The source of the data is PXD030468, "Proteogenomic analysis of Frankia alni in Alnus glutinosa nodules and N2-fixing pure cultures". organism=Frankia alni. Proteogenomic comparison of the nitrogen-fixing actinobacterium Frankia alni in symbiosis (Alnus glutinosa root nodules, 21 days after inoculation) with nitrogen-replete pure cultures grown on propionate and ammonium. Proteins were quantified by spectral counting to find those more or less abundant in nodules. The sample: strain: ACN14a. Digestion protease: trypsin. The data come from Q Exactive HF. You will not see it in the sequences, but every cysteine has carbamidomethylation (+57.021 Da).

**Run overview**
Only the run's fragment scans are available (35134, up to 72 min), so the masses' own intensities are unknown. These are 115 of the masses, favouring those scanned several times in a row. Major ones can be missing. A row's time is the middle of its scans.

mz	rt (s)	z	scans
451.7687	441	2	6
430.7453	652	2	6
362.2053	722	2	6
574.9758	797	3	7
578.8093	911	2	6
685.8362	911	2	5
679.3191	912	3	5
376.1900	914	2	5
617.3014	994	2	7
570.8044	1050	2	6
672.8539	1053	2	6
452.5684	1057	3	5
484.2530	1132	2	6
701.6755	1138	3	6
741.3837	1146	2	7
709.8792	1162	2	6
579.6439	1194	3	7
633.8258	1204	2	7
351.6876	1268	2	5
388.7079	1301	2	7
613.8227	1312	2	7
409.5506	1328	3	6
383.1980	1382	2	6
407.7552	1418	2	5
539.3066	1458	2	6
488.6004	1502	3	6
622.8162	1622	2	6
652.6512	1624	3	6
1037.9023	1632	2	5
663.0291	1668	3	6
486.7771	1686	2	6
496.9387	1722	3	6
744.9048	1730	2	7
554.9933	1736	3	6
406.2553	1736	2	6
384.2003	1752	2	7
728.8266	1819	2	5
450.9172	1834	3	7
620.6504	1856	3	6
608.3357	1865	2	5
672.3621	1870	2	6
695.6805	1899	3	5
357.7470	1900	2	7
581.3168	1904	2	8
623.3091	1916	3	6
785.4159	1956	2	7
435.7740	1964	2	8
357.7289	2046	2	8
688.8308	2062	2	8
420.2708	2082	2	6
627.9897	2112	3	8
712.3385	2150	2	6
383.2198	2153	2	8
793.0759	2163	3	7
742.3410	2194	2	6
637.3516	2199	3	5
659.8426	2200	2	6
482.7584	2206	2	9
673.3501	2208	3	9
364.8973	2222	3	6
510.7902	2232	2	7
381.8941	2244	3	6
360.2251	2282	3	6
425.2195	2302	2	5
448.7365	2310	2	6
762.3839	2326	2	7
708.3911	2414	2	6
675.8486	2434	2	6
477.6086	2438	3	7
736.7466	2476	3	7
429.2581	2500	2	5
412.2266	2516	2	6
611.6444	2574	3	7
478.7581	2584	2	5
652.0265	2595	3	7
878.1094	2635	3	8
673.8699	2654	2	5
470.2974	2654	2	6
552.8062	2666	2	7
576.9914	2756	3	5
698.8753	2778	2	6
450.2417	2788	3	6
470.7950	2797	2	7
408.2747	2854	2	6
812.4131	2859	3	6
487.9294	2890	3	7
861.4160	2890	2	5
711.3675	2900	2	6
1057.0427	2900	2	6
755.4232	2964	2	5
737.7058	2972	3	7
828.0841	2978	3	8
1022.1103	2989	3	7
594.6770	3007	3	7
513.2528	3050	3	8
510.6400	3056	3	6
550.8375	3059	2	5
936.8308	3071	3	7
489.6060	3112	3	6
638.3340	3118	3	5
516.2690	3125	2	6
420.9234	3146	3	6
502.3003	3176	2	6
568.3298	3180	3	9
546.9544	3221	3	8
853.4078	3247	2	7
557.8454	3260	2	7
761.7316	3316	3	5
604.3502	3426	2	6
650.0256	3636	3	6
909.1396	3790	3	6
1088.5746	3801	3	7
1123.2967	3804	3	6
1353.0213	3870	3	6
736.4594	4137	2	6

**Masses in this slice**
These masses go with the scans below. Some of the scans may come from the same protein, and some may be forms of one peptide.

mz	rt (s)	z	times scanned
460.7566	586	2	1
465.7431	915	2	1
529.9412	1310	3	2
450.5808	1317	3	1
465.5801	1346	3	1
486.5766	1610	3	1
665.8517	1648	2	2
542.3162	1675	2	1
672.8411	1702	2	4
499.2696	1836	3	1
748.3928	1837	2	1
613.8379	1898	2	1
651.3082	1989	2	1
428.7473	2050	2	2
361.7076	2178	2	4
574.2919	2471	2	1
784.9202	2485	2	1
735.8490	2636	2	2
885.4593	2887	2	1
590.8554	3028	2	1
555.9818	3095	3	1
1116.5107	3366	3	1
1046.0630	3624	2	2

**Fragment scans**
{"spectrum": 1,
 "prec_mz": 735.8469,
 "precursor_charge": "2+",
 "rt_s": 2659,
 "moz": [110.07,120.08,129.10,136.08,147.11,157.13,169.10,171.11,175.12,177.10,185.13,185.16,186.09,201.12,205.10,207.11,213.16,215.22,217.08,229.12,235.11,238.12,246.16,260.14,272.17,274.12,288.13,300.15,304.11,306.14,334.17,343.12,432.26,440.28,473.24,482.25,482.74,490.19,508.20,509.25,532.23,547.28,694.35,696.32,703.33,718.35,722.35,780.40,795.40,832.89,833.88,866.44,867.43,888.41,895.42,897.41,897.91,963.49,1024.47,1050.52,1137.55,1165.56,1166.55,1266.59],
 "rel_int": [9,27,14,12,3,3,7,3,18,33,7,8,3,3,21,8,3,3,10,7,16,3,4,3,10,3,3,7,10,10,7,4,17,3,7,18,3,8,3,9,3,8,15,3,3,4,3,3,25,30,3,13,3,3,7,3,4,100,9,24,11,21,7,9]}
Best match: GFTDSPATFDSVAR 99%
Fragment matches:
* 175.12 = y1
* 246.16 = y2
* 432.26 = y4
* 547.28 = y5
* 694.35 = y6
* 795.40 = y7
* 866.44 = y8
* 963.49 = y9
* 482.25 = y9²⁺
* 1050.52 = y10
* 1165.56 = y11
* 1266.59 = y12
* 205.10 = b2
* 306.14 = b3
* 508.20 = b5
* 473.24 = y9-H2O²⁺
* 288.13 = b3-H2O
* 490.19 = b5-H2O
* 177.10 = a2
* 169.10 = internal PA
* 171.11 = internal VA
* 217.08 = internal TD
* 304.11 = internal TDS
* 120.08 = immonium F

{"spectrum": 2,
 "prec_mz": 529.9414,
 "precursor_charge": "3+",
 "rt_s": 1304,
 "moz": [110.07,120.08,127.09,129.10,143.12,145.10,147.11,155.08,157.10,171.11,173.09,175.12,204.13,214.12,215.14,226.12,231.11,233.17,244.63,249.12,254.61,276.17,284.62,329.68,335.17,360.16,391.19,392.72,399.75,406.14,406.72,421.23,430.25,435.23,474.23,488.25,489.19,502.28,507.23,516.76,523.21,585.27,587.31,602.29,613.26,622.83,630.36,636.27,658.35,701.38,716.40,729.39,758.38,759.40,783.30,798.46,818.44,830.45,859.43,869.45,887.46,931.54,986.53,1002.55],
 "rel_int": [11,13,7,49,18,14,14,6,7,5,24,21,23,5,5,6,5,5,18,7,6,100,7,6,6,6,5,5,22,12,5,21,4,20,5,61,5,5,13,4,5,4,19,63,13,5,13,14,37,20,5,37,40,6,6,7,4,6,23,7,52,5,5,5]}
Best match: SRETLAATGVNPDTR 99%
Fragment matches:
* 175.12 = y1
* 276.17 = y2
* 391.19 = y3
* 488.25 = y4
* 244.63 = y4²⁺
* 602.29 = y5
* 758.38 = y7
* 859.43 = y8
* 474.23 = b4
* 587.31 = b5
* 658.35 = b6
* 329.68 = b6²⁺
* 729.39 = b7
* 830.45 = b8
* 887.46 = b9
* 986.53 = b10
* 585.27 = y5-NH3
* 406.72 = b8-H2O²⁺
* 869.45 = b9-H2O
* 435.23 = b9-H2O²⁺
* 630.36 = a6
* 129.10 = internal GV-CO
* 145.10 = internal AT-CO
* 155.08 = internal AT-H2O
* 157.10 = internal GV
* 173.09 = internal AT
* 214.12 = internal VN
* 215.14 = internal TL

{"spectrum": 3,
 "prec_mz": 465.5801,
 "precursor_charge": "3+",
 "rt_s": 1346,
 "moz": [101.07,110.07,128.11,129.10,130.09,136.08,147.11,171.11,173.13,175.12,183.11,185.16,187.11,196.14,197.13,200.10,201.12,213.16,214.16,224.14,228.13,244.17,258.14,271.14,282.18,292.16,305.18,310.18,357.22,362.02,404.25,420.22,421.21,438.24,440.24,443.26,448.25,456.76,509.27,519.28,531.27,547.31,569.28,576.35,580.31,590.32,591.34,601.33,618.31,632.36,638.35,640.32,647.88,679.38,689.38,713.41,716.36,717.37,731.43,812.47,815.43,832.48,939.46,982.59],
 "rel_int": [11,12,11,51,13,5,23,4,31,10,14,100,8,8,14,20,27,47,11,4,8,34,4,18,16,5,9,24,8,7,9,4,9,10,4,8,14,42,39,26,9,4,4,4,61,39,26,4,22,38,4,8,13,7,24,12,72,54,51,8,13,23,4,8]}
Best match: VQQVLDAAEAHGR picked at isotope +1 70%
Fragment matches:
* 175.12 = y1
* 440.24 = y4
* 569.28 = y5
* 640.32 = y6
* 939.46 = y9
* 228.13 = b2
* 438.24 = b4-NH3
* 101.07 = immonium Q
* 110.07 = immonium H

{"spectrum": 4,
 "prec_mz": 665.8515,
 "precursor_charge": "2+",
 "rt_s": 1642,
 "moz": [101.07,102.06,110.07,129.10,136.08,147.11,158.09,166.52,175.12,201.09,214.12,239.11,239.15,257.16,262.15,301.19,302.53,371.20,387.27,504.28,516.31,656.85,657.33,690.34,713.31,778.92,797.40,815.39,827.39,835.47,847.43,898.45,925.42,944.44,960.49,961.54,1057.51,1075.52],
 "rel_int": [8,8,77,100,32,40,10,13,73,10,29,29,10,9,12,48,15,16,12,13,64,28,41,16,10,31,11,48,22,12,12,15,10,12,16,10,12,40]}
Best match: VRDLSEDEIVR 99%
Fragment matches:
* 175.12 = y1
* 387.27 = y3
* 516.31 = y4
* 847.43 = y7
* 960.49 = y8
* 1075.52 = y9
* 371.20 = b3
* 815.39 = b7
* 944.44 = b8
* 1057.51 = b9
* 158.09 = y1-NH3
* 257.16 = y2-NH3
* 239.15 = b2-NH3
* 656.85 = p-H2O²⁺
* 657.33 = p-NH3²⁺
* 102.06 = immonium E

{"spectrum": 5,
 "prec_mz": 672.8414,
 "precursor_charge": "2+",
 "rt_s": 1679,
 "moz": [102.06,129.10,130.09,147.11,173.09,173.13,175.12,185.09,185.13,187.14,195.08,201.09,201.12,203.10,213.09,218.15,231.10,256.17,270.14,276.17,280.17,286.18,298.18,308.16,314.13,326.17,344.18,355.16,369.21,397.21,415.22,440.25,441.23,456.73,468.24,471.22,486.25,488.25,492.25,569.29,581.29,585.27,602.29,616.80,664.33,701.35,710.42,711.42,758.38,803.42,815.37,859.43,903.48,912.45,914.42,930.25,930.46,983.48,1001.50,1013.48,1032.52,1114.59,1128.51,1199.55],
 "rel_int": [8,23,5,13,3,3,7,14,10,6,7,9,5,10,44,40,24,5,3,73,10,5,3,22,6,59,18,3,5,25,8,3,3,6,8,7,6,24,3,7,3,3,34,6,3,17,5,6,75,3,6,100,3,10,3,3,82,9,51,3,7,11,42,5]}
Against scan 2, this peptide measures about 243.13 Da lighter. Recurring here: that scan's y1, y2, y4, y5, y7 and y8. Shifted by that mass: scan 2's b4 to 231.10 (b2 here), b5 to 344.18 (b3 here), b6 to 415.22 (b4 here), b7 to 486.25 (b5 here).
Best match: ETLAATGVNPDTR 99%
Fragment matches:
* 175.12 = y1
* 276.17 = y2
* 488.25 = y4
* 602.29 = y5
* 701.35 = y6
* 758.38 = y7
* 859.43 = y8
* 930.46 = y9
* 1001.50 = y10
* 1114.59 = y11
* 231.10 = b2
* 344.18 = b3
* 415.22 = b4
* 486.25 = b5
* 471.22 = y4-NH3
* 585.27 = y5-NH3
* 912.45 = y9-H2O
* 456.73 = y9-H2O²⁺
* 983.48 = y10-H2O
* 492.25 = y10-H2O²⁺
* 213.09 = b2-H2O
* 326.17 = b3-H2O
* 397.21 = b4-H2O
* 468.24 = b5-H2O
* 569.29 = b6-H2O
* 102.06 = a1
* 203.10 = a2
* 664.33 = p-NH3²⁺
* 173.09 = internal AT
* 185.13 = internal LA
* 256.17 = internal LAA
* 286.18 = internal TLA
* 314.13 = internal PDT

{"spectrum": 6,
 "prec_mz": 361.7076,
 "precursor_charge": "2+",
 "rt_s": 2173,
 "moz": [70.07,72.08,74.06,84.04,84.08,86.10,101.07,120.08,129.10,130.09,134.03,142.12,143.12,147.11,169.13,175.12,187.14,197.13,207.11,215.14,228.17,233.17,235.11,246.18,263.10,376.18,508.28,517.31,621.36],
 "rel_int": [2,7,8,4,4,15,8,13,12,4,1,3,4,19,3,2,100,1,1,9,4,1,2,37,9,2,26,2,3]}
Best match: none found

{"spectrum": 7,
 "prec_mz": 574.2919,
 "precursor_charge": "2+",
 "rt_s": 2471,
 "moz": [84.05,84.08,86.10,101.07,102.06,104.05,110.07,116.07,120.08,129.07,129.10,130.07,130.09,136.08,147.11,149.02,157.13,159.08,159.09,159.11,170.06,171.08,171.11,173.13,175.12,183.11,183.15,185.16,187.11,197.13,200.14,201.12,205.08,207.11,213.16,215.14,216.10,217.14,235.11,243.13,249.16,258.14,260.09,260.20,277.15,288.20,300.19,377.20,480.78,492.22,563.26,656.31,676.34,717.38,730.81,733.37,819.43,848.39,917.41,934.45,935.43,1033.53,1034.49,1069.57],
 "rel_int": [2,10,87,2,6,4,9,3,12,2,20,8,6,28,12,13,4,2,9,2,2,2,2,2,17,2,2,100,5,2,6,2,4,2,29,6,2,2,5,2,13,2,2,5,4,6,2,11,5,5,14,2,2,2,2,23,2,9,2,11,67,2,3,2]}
Best match: LVSDGLADAMR 99%
Fragment matches:
* 175.12 = y1
* 377.20 = y3
* 492.22 = y4
* 563.26 = y5
* 676.34 = y6
* 733.37 = y7
* 848.39 = y8
* 935.43 = y9
* 1034.49 = y10
* 213.16 = b2
* 300.19 = b3
* 917.41 = y9-H2O
* 185.16 = a2
* 159.11 = internal VS-CO
* 171.11 = internal GL
* 187.11 = internal VS
* 260.09 = internal SDG
* 86.10 = immonium L/I
* 104.05 = immonium M

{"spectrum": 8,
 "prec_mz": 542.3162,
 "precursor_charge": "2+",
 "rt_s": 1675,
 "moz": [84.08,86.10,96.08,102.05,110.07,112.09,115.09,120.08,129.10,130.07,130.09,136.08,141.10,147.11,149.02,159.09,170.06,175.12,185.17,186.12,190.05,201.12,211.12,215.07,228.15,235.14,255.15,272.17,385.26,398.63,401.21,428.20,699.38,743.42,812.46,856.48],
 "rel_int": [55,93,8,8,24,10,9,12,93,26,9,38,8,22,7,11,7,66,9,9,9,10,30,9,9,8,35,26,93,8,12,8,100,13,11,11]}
Best match: ARLSGVDLPR 98%
Fragment matches:
* 175.12 = y1
* 272.17 = y2
* 385.26 = y3
* 743.42 = y7
* 856.48 = y8
* 228.15 = b2
* 699.38 = b7
* 812.46 = b8
* 255.15 = y2-NH3
* 211.12 = b2-NH3
* 201.12 = internal LS
* 86.10 = immonium L/I
* 112.09 = immonium R-NH3

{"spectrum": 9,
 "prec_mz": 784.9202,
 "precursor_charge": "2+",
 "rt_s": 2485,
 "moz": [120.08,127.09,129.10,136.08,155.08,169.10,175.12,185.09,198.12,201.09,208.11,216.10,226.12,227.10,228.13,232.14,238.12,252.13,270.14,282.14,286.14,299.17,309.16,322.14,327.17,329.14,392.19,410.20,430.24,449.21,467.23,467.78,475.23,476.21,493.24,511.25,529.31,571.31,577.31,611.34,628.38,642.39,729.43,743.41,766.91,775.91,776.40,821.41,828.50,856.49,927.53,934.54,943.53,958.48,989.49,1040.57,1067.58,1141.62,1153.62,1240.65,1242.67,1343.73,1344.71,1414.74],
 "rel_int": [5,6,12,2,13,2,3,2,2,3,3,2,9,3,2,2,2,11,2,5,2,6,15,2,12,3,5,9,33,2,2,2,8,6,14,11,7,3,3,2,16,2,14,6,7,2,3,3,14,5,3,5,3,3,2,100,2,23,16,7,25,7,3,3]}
Best match: GPATTTPDVSIVPTGR 99%
Fragment matches:
* 175.12 = y1
* 232.14 = y2
* 430.24 = y4
* 529.31 = y5
* 642.39 = y6
* 729.43 = y7
* 828.50 = y8
* 1040.57 = y10
* 1141.62 = y11
* 571.31 = y11²⁺
* 1242.67 = y12
* 1343.73 = y13
* 1414.74 = y14
* 155.08 = b2
* 226.12 = b3
* 327.17 = b4
* 208.11 = b3-H2O
* 309.16 = b4-H2O
* 410.20 = b5-H2O
* 511.25 = b6-H2O
* 127.09 = a2
* 198.12 = a3
* 299.17 = a4
* 775.91 = p-H2O²⁺
* 776.40 = p-NH3²⁺
* 169.10 = internal PA
* 252.13 = internal PAT-H2O
* 270.14 = internal PAT
* 611.34 = internal PDVSIV

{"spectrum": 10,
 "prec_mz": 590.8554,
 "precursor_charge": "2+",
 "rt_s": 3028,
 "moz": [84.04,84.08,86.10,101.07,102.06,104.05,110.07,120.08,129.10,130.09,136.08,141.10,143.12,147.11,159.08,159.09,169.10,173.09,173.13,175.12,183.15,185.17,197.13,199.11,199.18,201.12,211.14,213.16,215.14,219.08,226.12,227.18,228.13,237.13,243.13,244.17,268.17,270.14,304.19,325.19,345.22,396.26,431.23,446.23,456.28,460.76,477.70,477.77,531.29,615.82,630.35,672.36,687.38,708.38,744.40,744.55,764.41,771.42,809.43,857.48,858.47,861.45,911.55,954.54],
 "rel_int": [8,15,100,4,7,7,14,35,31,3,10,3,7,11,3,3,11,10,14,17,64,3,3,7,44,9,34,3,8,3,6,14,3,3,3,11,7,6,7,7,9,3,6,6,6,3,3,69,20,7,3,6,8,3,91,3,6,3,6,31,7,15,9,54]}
Best match: IIPLGGVGEIGR 99%
Fragment matches:
* 175.12 = y1
* 345.22 = y3
* 531.29 = y5
* 630.35 = y6
* 687.38 = y7
* 744.40 = y8
* 857.48 = y9
* 954.54 = y10
* 477.77 = y10²⁺
* 227.18 = b2
* 199.18 = a2
* 183.15 = internal IP-CO
* 211.14 = internal IP
* 215.14 = internal EI-CO
* 228.13 = internal LGG
* 243.13 = internal EI
* 268.17 = internal PLG
* 325.19 = internal PLGG
* 84.04 = immonium E-H2O
* 86.10 = immonium L/I
* 102.06 = immonium E

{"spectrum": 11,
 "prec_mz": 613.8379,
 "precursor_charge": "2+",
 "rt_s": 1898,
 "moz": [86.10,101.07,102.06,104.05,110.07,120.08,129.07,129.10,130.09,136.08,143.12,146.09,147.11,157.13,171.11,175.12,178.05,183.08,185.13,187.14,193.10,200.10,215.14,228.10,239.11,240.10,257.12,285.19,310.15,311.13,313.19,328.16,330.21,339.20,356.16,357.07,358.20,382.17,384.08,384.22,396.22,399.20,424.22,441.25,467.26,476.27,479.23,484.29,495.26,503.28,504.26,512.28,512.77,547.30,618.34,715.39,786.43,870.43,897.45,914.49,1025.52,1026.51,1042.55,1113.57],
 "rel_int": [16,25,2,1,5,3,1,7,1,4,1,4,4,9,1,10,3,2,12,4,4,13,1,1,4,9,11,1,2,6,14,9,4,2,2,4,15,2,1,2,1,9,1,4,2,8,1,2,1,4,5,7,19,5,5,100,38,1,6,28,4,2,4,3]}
Best match: IAQQAPAAGMLR 99%
Fragment matches:
* 175.12 = y1
* 476.27 = y4
* 547.30 = y5
* 618.34 = y6
* 715.39 = y7
* 358.20 = y7²⁺
* 786.43 = y8
* 914.49 = y9
* 1042.55 = y10
* 185.13 = b2
* 313.19 = b3
* 441.25 = b4
* 512.28 = b5
* 897.45 = y9-NH3
* 1025.52 = y10-NH3
* 424.22 = b4-NH3
* 495.26 = b5-NH3
* 157.13 = a2
* 285.19 = a3
* 484.29 = a5
* 129.07 = internal AG
* 200.10 = internal AQ
* 257.12 = internal QQ
* 328.16 = internal AQQ
* 399.20 = internal AQQA
* 86.10 = immonium L/I
* 101.07 = immonium Q
* 104.05 = immonium M

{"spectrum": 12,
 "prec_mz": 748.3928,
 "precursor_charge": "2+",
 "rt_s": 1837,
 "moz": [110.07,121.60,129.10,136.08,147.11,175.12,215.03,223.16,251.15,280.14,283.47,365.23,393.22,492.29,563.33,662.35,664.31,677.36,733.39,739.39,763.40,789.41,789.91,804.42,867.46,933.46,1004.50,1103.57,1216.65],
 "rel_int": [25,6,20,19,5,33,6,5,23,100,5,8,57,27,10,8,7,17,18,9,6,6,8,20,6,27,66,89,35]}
Best match: AAHLVAEAAGITSER 90%
Fragment matches:
* 175.12 = y1
* 662.35 = y6
* 733.39 = y7
* 804.42 = y8
* 933.46 = y9
* 1004.50 = y10
* 1103.57 = y11
* 1216.65 = y12
* 677.36 = y13²⁺
* 280.14 = b3
* 393.22 = b4
* 492.29 = b5
* 563.33 = b6
* 365.23 = a4
* 739.39 = p-H2O²⁺
* 223.16 = internal HL-CO
* 251.15 = internal HL
* 110.07 = immonium H

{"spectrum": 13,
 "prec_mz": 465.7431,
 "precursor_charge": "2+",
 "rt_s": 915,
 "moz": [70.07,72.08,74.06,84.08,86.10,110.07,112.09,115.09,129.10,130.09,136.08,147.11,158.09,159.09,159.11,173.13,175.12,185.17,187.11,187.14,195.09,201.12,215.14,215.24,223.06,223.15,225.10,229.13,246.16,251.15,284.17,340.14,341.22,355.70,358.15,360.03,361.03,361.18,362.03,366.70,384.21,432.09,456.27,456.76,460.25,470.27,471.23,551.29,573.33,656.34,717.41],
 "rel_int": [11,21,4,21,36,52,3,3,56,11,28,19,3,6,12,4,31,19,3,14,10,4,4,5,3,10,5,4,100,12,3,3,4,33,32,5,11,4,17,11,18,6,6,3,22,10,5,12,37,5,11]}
Best match: YGHLVDAR 99%
Fragment matches:
* 175.12 = y1
* 246.16 = y2
* 361.18 = y3
* 460.25 = y4
* 573.33 = y5
* 355.70 = y6²⁺
* 384.21 = y7²⁺
* 358.15 = b3
* 471.23 = b4
* 158.09 = y1-NH3
* 229.13 = y2-NH3
* 340.14 = b3-H2O
* 195.09 = internal GH
* 223.15 = internal HL-CO
* 251.15 = internal HL
* 72.08 = immonium V
* 86.10 = immonium L/I
* 110.07 = immonium H
* 112.09 = immonium R-NH3
* 136.08 = immonium Y

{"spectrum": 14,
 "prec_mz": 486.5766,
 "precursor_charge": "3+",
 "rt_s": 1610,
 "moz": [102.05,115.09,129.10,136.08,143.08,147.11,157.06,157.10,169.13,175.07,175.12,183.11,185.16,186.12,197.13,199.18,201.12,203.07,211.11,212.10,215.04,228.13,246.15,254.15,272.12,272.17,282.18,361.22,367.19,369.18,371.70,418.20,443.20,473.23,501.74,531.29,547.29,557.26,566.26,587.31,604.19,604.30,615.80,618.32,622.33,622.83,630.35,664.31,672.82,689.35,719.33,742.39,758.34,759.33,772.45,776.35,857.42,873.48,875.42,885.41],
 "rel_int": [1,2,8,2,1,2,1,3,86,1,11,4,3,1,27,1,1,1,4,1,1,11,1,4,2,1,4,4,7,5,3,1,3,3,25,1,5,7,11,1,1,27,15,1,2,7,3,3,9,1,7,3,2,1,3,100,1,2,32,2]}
Best match: LNVEGPDEAAMRR 99%
Fragment matches:
* 175.12 = y1
* 367.19 = y6²⁺
* 473.23 = y8²⁺
* 501.74 = y9²⁺
* 566.26 = y10²⁺
* 615.80 = y11²⁺
* 672.82 = y12²⁺
* 228.13 = b2
* 587.31 = y5-NH3
* 557.26 = y10-H2O²⁺
* 664.31 = y12-NH3²⁺
* 211.11 = b2-NH3
* 272.12 = internal EAA
* 102.05 = immonium E

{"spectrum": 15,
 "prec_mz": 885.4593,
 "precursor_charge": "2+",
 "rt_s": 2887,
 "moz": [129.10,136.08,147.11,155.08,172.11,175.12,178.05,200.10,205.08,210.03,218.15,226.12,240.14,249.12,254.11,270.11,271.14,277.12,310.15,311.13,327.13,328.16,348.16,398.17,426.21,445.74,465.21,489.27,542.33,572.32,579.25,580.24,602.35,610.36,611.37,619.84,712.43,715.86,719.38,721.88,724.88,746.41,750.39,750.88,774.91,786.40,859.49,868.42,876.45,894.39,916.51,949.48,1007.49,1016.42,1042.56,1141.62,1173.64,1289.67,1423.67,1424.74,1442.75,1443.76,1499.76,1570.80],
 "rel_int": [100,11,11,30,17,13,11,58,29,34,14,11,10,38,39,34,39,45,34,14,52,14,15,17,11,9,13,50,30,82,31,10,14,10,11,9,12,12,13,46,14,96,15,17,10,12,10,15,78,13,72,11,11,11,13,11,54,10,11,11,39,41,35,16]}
Best match: QAAGPGDGSLGIGSLKGVGE 98%
Fragment matches:
* 205.08 = y2
* 489.27 = y5
* 602.35 = y6
* 746.41 = y8
* 859.49 = y9
* 916.51 = y10
* 1173.64 = y13
* 1442.75 = y16
* 721.88 = y16²⁺
* 1499.76 = y17
* 750.39 = y17²⁺
* 1570.80 = y18
* 200.10 = b2
* 271.14 = b3
* 328.16 = b4
* 1424.74 = y16-H2O
* 254.11 = b3-NH3
* 310.15 = b4-H2O
* 311.13 = b4-NH3
* 465.21 = b6-NH3
* 579.25 = b7-H2O
* 580.24 = b7-NH3
* 894.39 = b11-NH3
* 1007.49 = b12-NH3
* 724.88 = b17-H2O²⁺
* 774.91 = b18-NH3²⁺
* 172.11 = a2
* 876.45 = p-H2O²⁺
* 155.08 = internal GP
* 226.12 = internal AGP
* 270.11 = internal PGD
* 327.13 = internal GPGD
* 1443.76 = y16+i

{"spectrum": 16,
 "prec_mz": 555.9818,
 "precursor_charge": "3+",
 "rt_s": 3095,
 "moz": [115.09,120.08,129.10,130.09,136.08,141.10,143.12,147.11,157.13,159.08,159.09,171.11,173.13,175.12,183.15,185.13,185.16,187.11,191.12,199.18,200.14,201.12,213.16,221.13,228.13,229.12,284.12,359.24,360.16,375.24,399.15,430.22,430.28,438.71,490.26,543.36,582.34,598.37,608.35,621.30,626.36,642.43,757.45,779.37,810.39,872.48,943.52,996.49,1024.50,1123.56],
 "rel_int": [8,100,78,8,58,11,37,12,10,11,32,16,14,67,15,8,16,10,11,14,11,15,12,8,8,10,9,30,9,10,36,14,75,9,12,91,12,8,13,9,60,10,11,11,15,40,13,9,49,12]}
Best match: LRTGPTPADDVLAALR 99%
Fragment matches:
* 175.12 = y1
* 359.24 = y3
* 430.28 = y4
* 543.36 = y5
* 642.43 = y6
* 872.48 = y8
* 943.52 = y9
* 626.36 = b6
* 1024.50 = b10
* 608.35 = b6-H2O
* 598.37 = a6
* 157.13 = internal LA-CO
* 159.08 = internal TG
* 185.13 = internal LA
* 185.16 = internal VL-CO
* 213.16 = internal VL
* 284.12 = internal PAD
* 399.15 = internal PADD

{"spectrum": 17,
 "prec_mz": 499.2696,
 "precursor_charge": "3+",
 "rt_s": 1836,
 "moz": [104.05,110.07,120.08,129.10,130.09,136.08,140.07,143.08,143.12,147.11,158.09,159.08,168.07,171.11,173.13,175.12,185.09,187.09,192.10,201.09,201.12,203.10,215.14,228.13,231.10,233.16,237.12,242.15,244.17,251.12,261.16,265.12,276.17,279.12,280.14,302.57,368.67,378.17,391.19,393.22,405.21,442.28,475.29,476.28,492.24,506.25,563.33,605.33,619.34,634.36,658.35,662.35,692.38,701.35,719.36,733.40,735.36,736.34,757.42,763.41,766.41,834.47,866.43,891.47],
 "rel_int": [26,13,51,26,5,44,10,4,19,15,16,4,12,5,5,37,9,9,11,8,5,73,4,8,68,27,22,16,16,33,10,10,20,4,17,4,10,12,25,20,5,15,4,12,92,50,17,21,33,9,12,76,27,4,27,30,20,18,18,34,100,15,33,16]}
Same neutral mass as scan 12, at another charge and at about the same time. Shared peaks include scan 12's b3, b4, b6, y1, y6 and y7.
Best match: AAHLVAEAAGITSER 90%
Fragment matches:
* 175.12 = y1
* 391.19 = y3
* 492.24 = y4
* 605.33 = y5
* 662.35 = y6
* 733.40 = y7
* 143.08 = b2
* 280.14 = b3
* 393.22 = b4
* 563.33 = b6
* 692.38 = b7
* 763.41 = b8
* 891.47 = b10
* 158.09 = y1-NH3
* 242.15 = internal AGI
* 110.07 = immonium H

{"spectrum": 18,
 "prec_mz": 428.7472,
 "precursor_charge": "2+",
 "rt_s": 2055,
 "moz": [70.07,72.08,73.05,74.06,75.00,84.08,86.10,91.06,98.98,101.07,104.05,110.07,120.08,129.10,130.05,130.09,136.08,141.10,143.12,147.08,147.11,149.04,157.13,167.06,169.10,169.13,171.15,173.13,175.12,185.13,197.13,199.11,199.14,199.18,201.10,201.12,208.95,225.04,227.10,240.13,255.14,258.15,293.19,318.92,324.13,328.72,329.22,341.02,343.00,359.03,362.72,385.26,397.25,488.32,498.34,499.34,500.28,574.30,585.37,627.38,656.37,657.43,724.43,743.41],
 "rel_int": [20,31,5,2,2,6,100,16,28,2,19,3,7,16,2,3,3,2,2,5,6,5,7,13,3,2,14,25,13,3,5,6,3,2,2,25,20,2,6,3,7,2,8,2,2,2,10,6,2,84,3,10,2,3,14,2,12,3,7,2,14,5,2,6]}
Relative to scan 8, the neutral mass is about 227.14 Da lighter. Recurring here: scan 8's y1, y3 and y7.
Best match: LSGVDLPR 98%
Fragment matches:
* 175.12 = y1
* 385.26 = y3
* 500.28 = y4
* 656.37 = y6
* 743.41 = y7
* 201.12 = b2
* 258.15 = b3
* 255.14 = y2-NH3
* 240.13 = b3-H2O
* 173.13 = a2
* 70.07 = immonium P
* 72.08 = immonium V
* 86.10 = immonium L/I

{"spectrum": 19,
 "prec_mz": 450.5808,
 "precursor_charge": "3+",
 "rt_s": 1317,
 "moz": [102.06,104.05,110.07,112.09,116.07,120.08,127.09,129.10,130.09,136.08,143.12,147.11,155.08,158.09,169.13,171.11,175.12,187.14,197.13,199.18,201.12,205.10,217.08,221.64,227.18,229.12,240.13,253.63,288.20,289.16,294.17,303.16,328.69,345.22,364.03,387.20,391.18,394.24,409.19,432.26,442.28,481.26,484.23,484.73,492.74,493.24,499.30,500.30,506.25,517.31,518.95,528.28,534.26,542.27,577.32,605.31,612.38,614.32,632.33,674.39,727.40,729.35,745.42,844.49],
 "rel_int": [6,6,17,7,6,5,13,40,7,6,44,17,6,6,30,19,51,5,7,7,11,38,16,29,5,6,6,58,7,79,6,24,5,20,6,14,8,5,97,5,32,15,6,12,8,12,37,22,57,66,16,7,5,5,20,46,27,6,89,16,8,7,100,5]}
Best match: RHDPVLDTQLR 99%
Fragment matches:
* 175.12 = y1
* 288.20 = y2
* 517.31 = y4
* 632.33 = y5
* 745.42 = y6
* 844.49 = y7
* 294.17 = b2
* 409.19 = b3
* 205.10 = b3²⁺
* 506.25 = b4
* 253.63 = b4²⁺
* 605.31 = b5
* 303.16 = b5²⁺
* 158.09 = y1-NH3
* 499.30 = y4-H2O
* 614.32 = y5-H2O
* 727.40 = y6-H2O
* 391.18 = b3-H2O
* 577.32 = a5
* 169.13 = internal PV-CO
* 197.13 = internal PV
* 201.12 = internal LD-CO
* 217.08 = internal DT
* 229.12 = internal LD
* 110.07 = immonium H
* 112.09 = immonium R-NH3

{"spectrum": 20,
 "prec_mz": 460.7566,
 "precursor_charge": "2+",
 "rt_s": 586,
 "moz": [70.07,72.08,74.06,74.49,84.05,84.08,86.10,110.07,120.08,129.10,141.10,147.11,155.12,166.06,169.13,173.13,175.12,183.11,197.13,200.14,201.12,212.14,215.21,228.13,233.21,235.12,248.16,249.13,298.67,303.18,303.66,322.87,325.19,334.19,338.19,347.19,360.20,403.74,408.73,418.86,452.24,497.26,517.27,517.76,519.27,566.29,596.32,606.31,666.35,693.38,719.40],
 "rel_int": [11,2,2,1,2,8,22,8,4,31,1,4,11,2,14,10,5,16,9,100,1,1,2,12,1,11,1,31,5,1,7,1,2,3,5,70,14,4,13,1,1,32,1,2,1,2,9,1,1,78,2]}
Best match: NLPVHGQR 99%
Fragment matches:
* 175.12 = y1
* 303.18 = y2
* 360.20 = y3
* 497.26 = y4
* 249.13 = y4²⁺
* 596.32 = y5
* 298.67 = y5²⁺
* 693.38 = y6
* 347.19 = y6²⁺
* 403.74 = y7²⁺
* 228.13 = b2
* 325.19 = b3
* 200.14 = a2
* 452.24 = p-NH3²⁺
* 169.13 = internal PV-CO
* 197.13 = internal PV
* 334.19 = internal PVH
* 519.27 = internal PVHGQ
* 70.07 = immonium P
* 72.08 = immonium V
* 84.05 = immonium Q-NH3
* 86.10 = immonium L/I
* 110.07 = immonium H

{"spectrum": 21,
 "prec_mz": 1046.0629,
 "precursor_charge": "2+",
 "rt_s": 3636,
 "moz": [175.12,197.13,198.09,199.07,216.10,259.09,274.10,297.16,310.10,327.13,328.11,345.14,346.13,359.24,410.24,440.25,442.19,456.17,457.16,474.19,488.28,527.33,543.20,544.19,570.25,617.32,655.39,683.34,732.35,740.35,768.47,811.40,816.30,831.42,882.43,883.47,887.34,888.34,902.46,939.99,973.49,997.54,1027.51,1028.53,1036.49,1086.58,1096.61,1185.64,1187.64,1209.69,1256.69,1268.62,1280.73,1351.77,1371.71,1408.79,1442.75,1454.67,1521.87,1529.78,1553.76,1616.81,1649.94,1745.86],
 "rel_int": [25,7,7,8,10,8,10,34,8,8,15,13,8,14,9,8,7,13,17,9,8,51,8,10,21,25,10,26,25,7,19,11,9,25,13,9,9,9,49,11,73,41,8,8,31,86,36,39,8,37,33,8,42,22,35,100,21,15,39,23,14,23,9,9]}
Best match: TGDPAQLGAALVNDLQPAALR 95%
Fragment matches:
* 175.12 = y1
* 359.24 = y3
* 527.33 = y5
* 655.39 = y6
* 768.47 = y7
* 997.54 = y9
* 1096.61 = y10
* 1209.69 = y11
* 1280.73 = y12
* 1351.77 = y13
* 1408.79 = y14
* 1521.87 = y15
* 1649.94 = y16
* 274.10 = b3
* 442.19 = b5
* 570.25 = b6
* 683.34 = b7
* 740.35 = b8
* 811.40 = b9
* 882.43 = b10
* 297.16 = internal PAQ
* 410.24 = internal PAQL
Further peaks fit a co-eluting peptide: QSEESSADAVLAAVDEELAR (2+), giving b2 216.10, b3 345.14, b4 474.19, y4 488.28, y5 617.32, y6 732.35, y7 831.42, y8 902.46, y9 973.49, y10 1086.58, y11 1185.64, y12 1256.69, y13 1371.71, y14 1442.75, y15 1529.78, y16 1616.81, y17 1745.86

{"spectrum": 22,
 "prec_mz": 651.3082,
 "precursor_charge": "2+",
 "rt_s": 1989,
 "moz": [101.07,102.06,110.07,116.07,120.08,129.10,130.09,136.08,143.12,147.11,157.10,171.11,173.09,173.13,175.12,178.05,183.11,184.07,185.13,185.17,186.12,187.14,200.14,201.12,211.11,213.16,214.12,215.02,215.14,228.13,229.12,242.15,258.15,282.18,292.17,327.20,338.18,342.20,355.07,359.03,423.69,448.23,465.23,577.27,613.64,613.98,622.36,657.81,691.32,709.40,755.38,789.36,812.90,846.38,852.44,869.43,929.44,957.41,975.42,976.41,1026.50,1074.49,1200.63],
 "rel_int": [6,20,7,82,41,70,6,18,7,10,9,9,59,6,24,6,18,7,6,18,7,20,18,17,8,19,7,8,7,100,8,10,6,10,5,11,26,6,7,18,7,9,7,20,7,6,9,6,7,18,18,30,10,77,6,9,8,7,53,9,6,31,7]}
Against scan 14, this peptide measures about 156.11 Da lighter. Recurring here: that scan's b2 and y1. Moved by the same mass, divided by the ion's charge: scan 14's y9²⁺ to 423.69 (y8²⁺ here).
Best match: LNVEGPDEAAMR 90%
Fragment matches:
* 175.12 = y1
* 448.23 = y4
* 577.27 = y5
* 789.36 = y7
* 846.38 = y8
* 423.69 = y8²⁺
* 975.42 = y9
* 1074.49 = y10
* 228.13 = b2
* 327.20 = b3
* 957.41 = y9-H2O
* 211.11 = b2-NH3
* 200.14 = a2
* 102.06 = immonium E

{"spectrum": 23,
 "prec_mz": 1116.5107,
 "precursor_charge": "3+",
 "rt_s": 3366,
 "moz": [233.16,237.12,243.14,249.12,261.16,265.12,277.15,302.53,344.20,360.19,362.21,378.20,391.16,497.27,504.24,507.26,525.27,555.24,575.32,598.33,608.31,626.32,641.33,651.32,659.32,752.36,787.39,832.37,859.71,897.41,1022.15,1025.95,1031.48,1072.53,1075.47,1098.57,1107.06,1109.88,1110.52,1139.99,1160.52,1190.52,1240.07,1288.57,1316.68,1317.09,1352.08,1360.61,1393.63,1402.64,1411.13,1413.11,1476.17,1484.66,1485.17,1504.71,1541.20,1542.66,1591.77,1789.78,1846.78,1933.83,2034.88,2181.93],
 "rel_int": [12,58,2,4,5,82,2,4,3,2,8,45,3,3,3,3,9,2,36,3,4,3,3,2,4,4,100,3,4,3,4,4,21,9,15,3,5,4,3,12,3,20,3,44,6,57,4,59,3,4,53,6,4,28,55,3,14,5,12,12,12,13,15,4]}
Best match: TYLFTSGPVTEVEEETMDRGGSGDPDAVTER picked at isotope +2 90%
Fragment matches:
* 575.32 = y5
* 787.39 = y7
* 1160.52 = y12
* 832.37 = y16²⁺
* 1025.95 = y19²⁺
* 1075.47 = y20²⁺
* 1139.99 = y21²⁺
* 1190.52 = y22²⁺
* 1288.57 = y24²⁺
* 1317.09 = y25²⁺
* 1360.61 = y26²⁺
* 1411.13 = y27²⁺
* 1484.66 = y28²⁺
* 1541.20 = y29²⁺
* 265.12 = b2
* 378.20 = b3
* 525.27 = b4
* 626.32 = b5
* 1352.08 = y26-NH3²⁺
* 360.19 = b3-H2O
* 507.26 = b4-H2O
* 608.31 = b5-H2O
* 752.36 = b7-H2O
* 1413.11 = b27-NH3²⁺
* 237.12 = a2
* 497.27 = a4
* 598.33 = a5
* 233.16 = internal LF-CO
* 249.12 = internal FT
* 261.16 = internal LF
* 277.15 = internal YL
* 344.20 = internal LFT-H2O
* 362.21 = internal LFT
* 1485.17 = y28²⁺+i

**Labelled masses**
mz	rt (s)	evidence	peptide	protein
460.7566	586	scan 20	NLPVHGQR	rpsM
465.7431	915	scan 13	YGHLVDAR	Oxidoreductase (Q0RTM2)
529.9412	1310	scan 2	SRETLAATGVNPDTR	rpsM
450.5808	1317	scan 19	RHDPVLDTQLR	Ferritin (Q0RH87)
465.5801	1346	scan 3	VQQVLDAAEAHGR picked at isotope +1 (uncertain)	rnj, if the peptide is right
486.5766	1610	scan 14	LNVEGPDEAAMRR	manB
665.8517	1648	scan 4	VRDLSEDEIVR	rpsM
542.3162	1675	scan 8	ARLSGVDLPR	rpsM
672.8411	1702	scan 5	ETLAATGVNPDTR	rpsM
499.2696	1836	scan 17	AAHLVAEAAGITSER	ispE
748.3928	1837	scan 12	AAHLVAEAAGITSER	ispE
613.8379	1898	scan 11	IAQQAPAAGMLR	Oxidoreductase (Q0RTM2)
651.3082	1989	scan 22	LNVEGPDEAAMR	manB
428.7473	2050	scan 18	LSGVDLPR	rpsM
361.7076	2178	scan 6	unlabelled	-
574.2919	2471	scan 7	LVSDGLADAMR	rnj
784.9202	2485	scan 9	GPATTTPDVSIVPTGR	ispE
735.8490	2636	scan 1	GFTDSPATFDSVAR	rnj
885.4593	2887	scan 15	QAAGPGDGSLGIGSLKGVGE	Ferritin (Q0RH87)
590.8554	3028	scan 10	IIPLGGVGEIGR	rnj
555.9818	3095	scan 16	LRTGPTPADDVLAALR	ispE
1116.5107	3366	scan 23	TYLFTSGPVTEVEEETMDRGGSGDPDAVTER picked at isotope +2	Ferritin (Q0RH87)
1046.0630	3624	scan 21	TGDPAQLGAALVNDLQPAALR	ispE

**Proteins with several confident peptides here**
- Scans 1, 7 and 10: 3 peptides of Ribonuclease J (rnj, Q0RDU7). These scans cover residues 21-32 and 499-523 of its 561 residues. Scan 3 may belong here too.
- Scans 2, 4, 5, 8, 18 and 20: 6 peptides of Small ribosomal subunit protein uS13 (rpsM, Q0RRP6). These scans cover residues 2-11, 30-55 and 95-102 of its 126 residues.
- Scans 9, 12, 16, 17 and 21: 4 peptides of 4-diphosphocytidyl-2-C-methyl-D-erythritol kinase (ispE, Q0RCC7). These scans cover residues 97-112, 119-133 and 241-277 of its 358 residues.
- Scans 11 and 13: 2 peptides of Oxidoreductase (FRAAL0401, Q0RTM2). These scans cover residues 38-49 and 81-88 of its 208 residues.
- Scans 14 and 22: 2 peptides of Phosphohexose mutases (manB, Q0RR89). These scans cover residues 425-437 of its 452 residues.
- Scans 15, 19 and 23: 3 peptides of Ferritin (FRAAL4504, Q0RH87). These scans cover residues 75-136 of its 136 residues.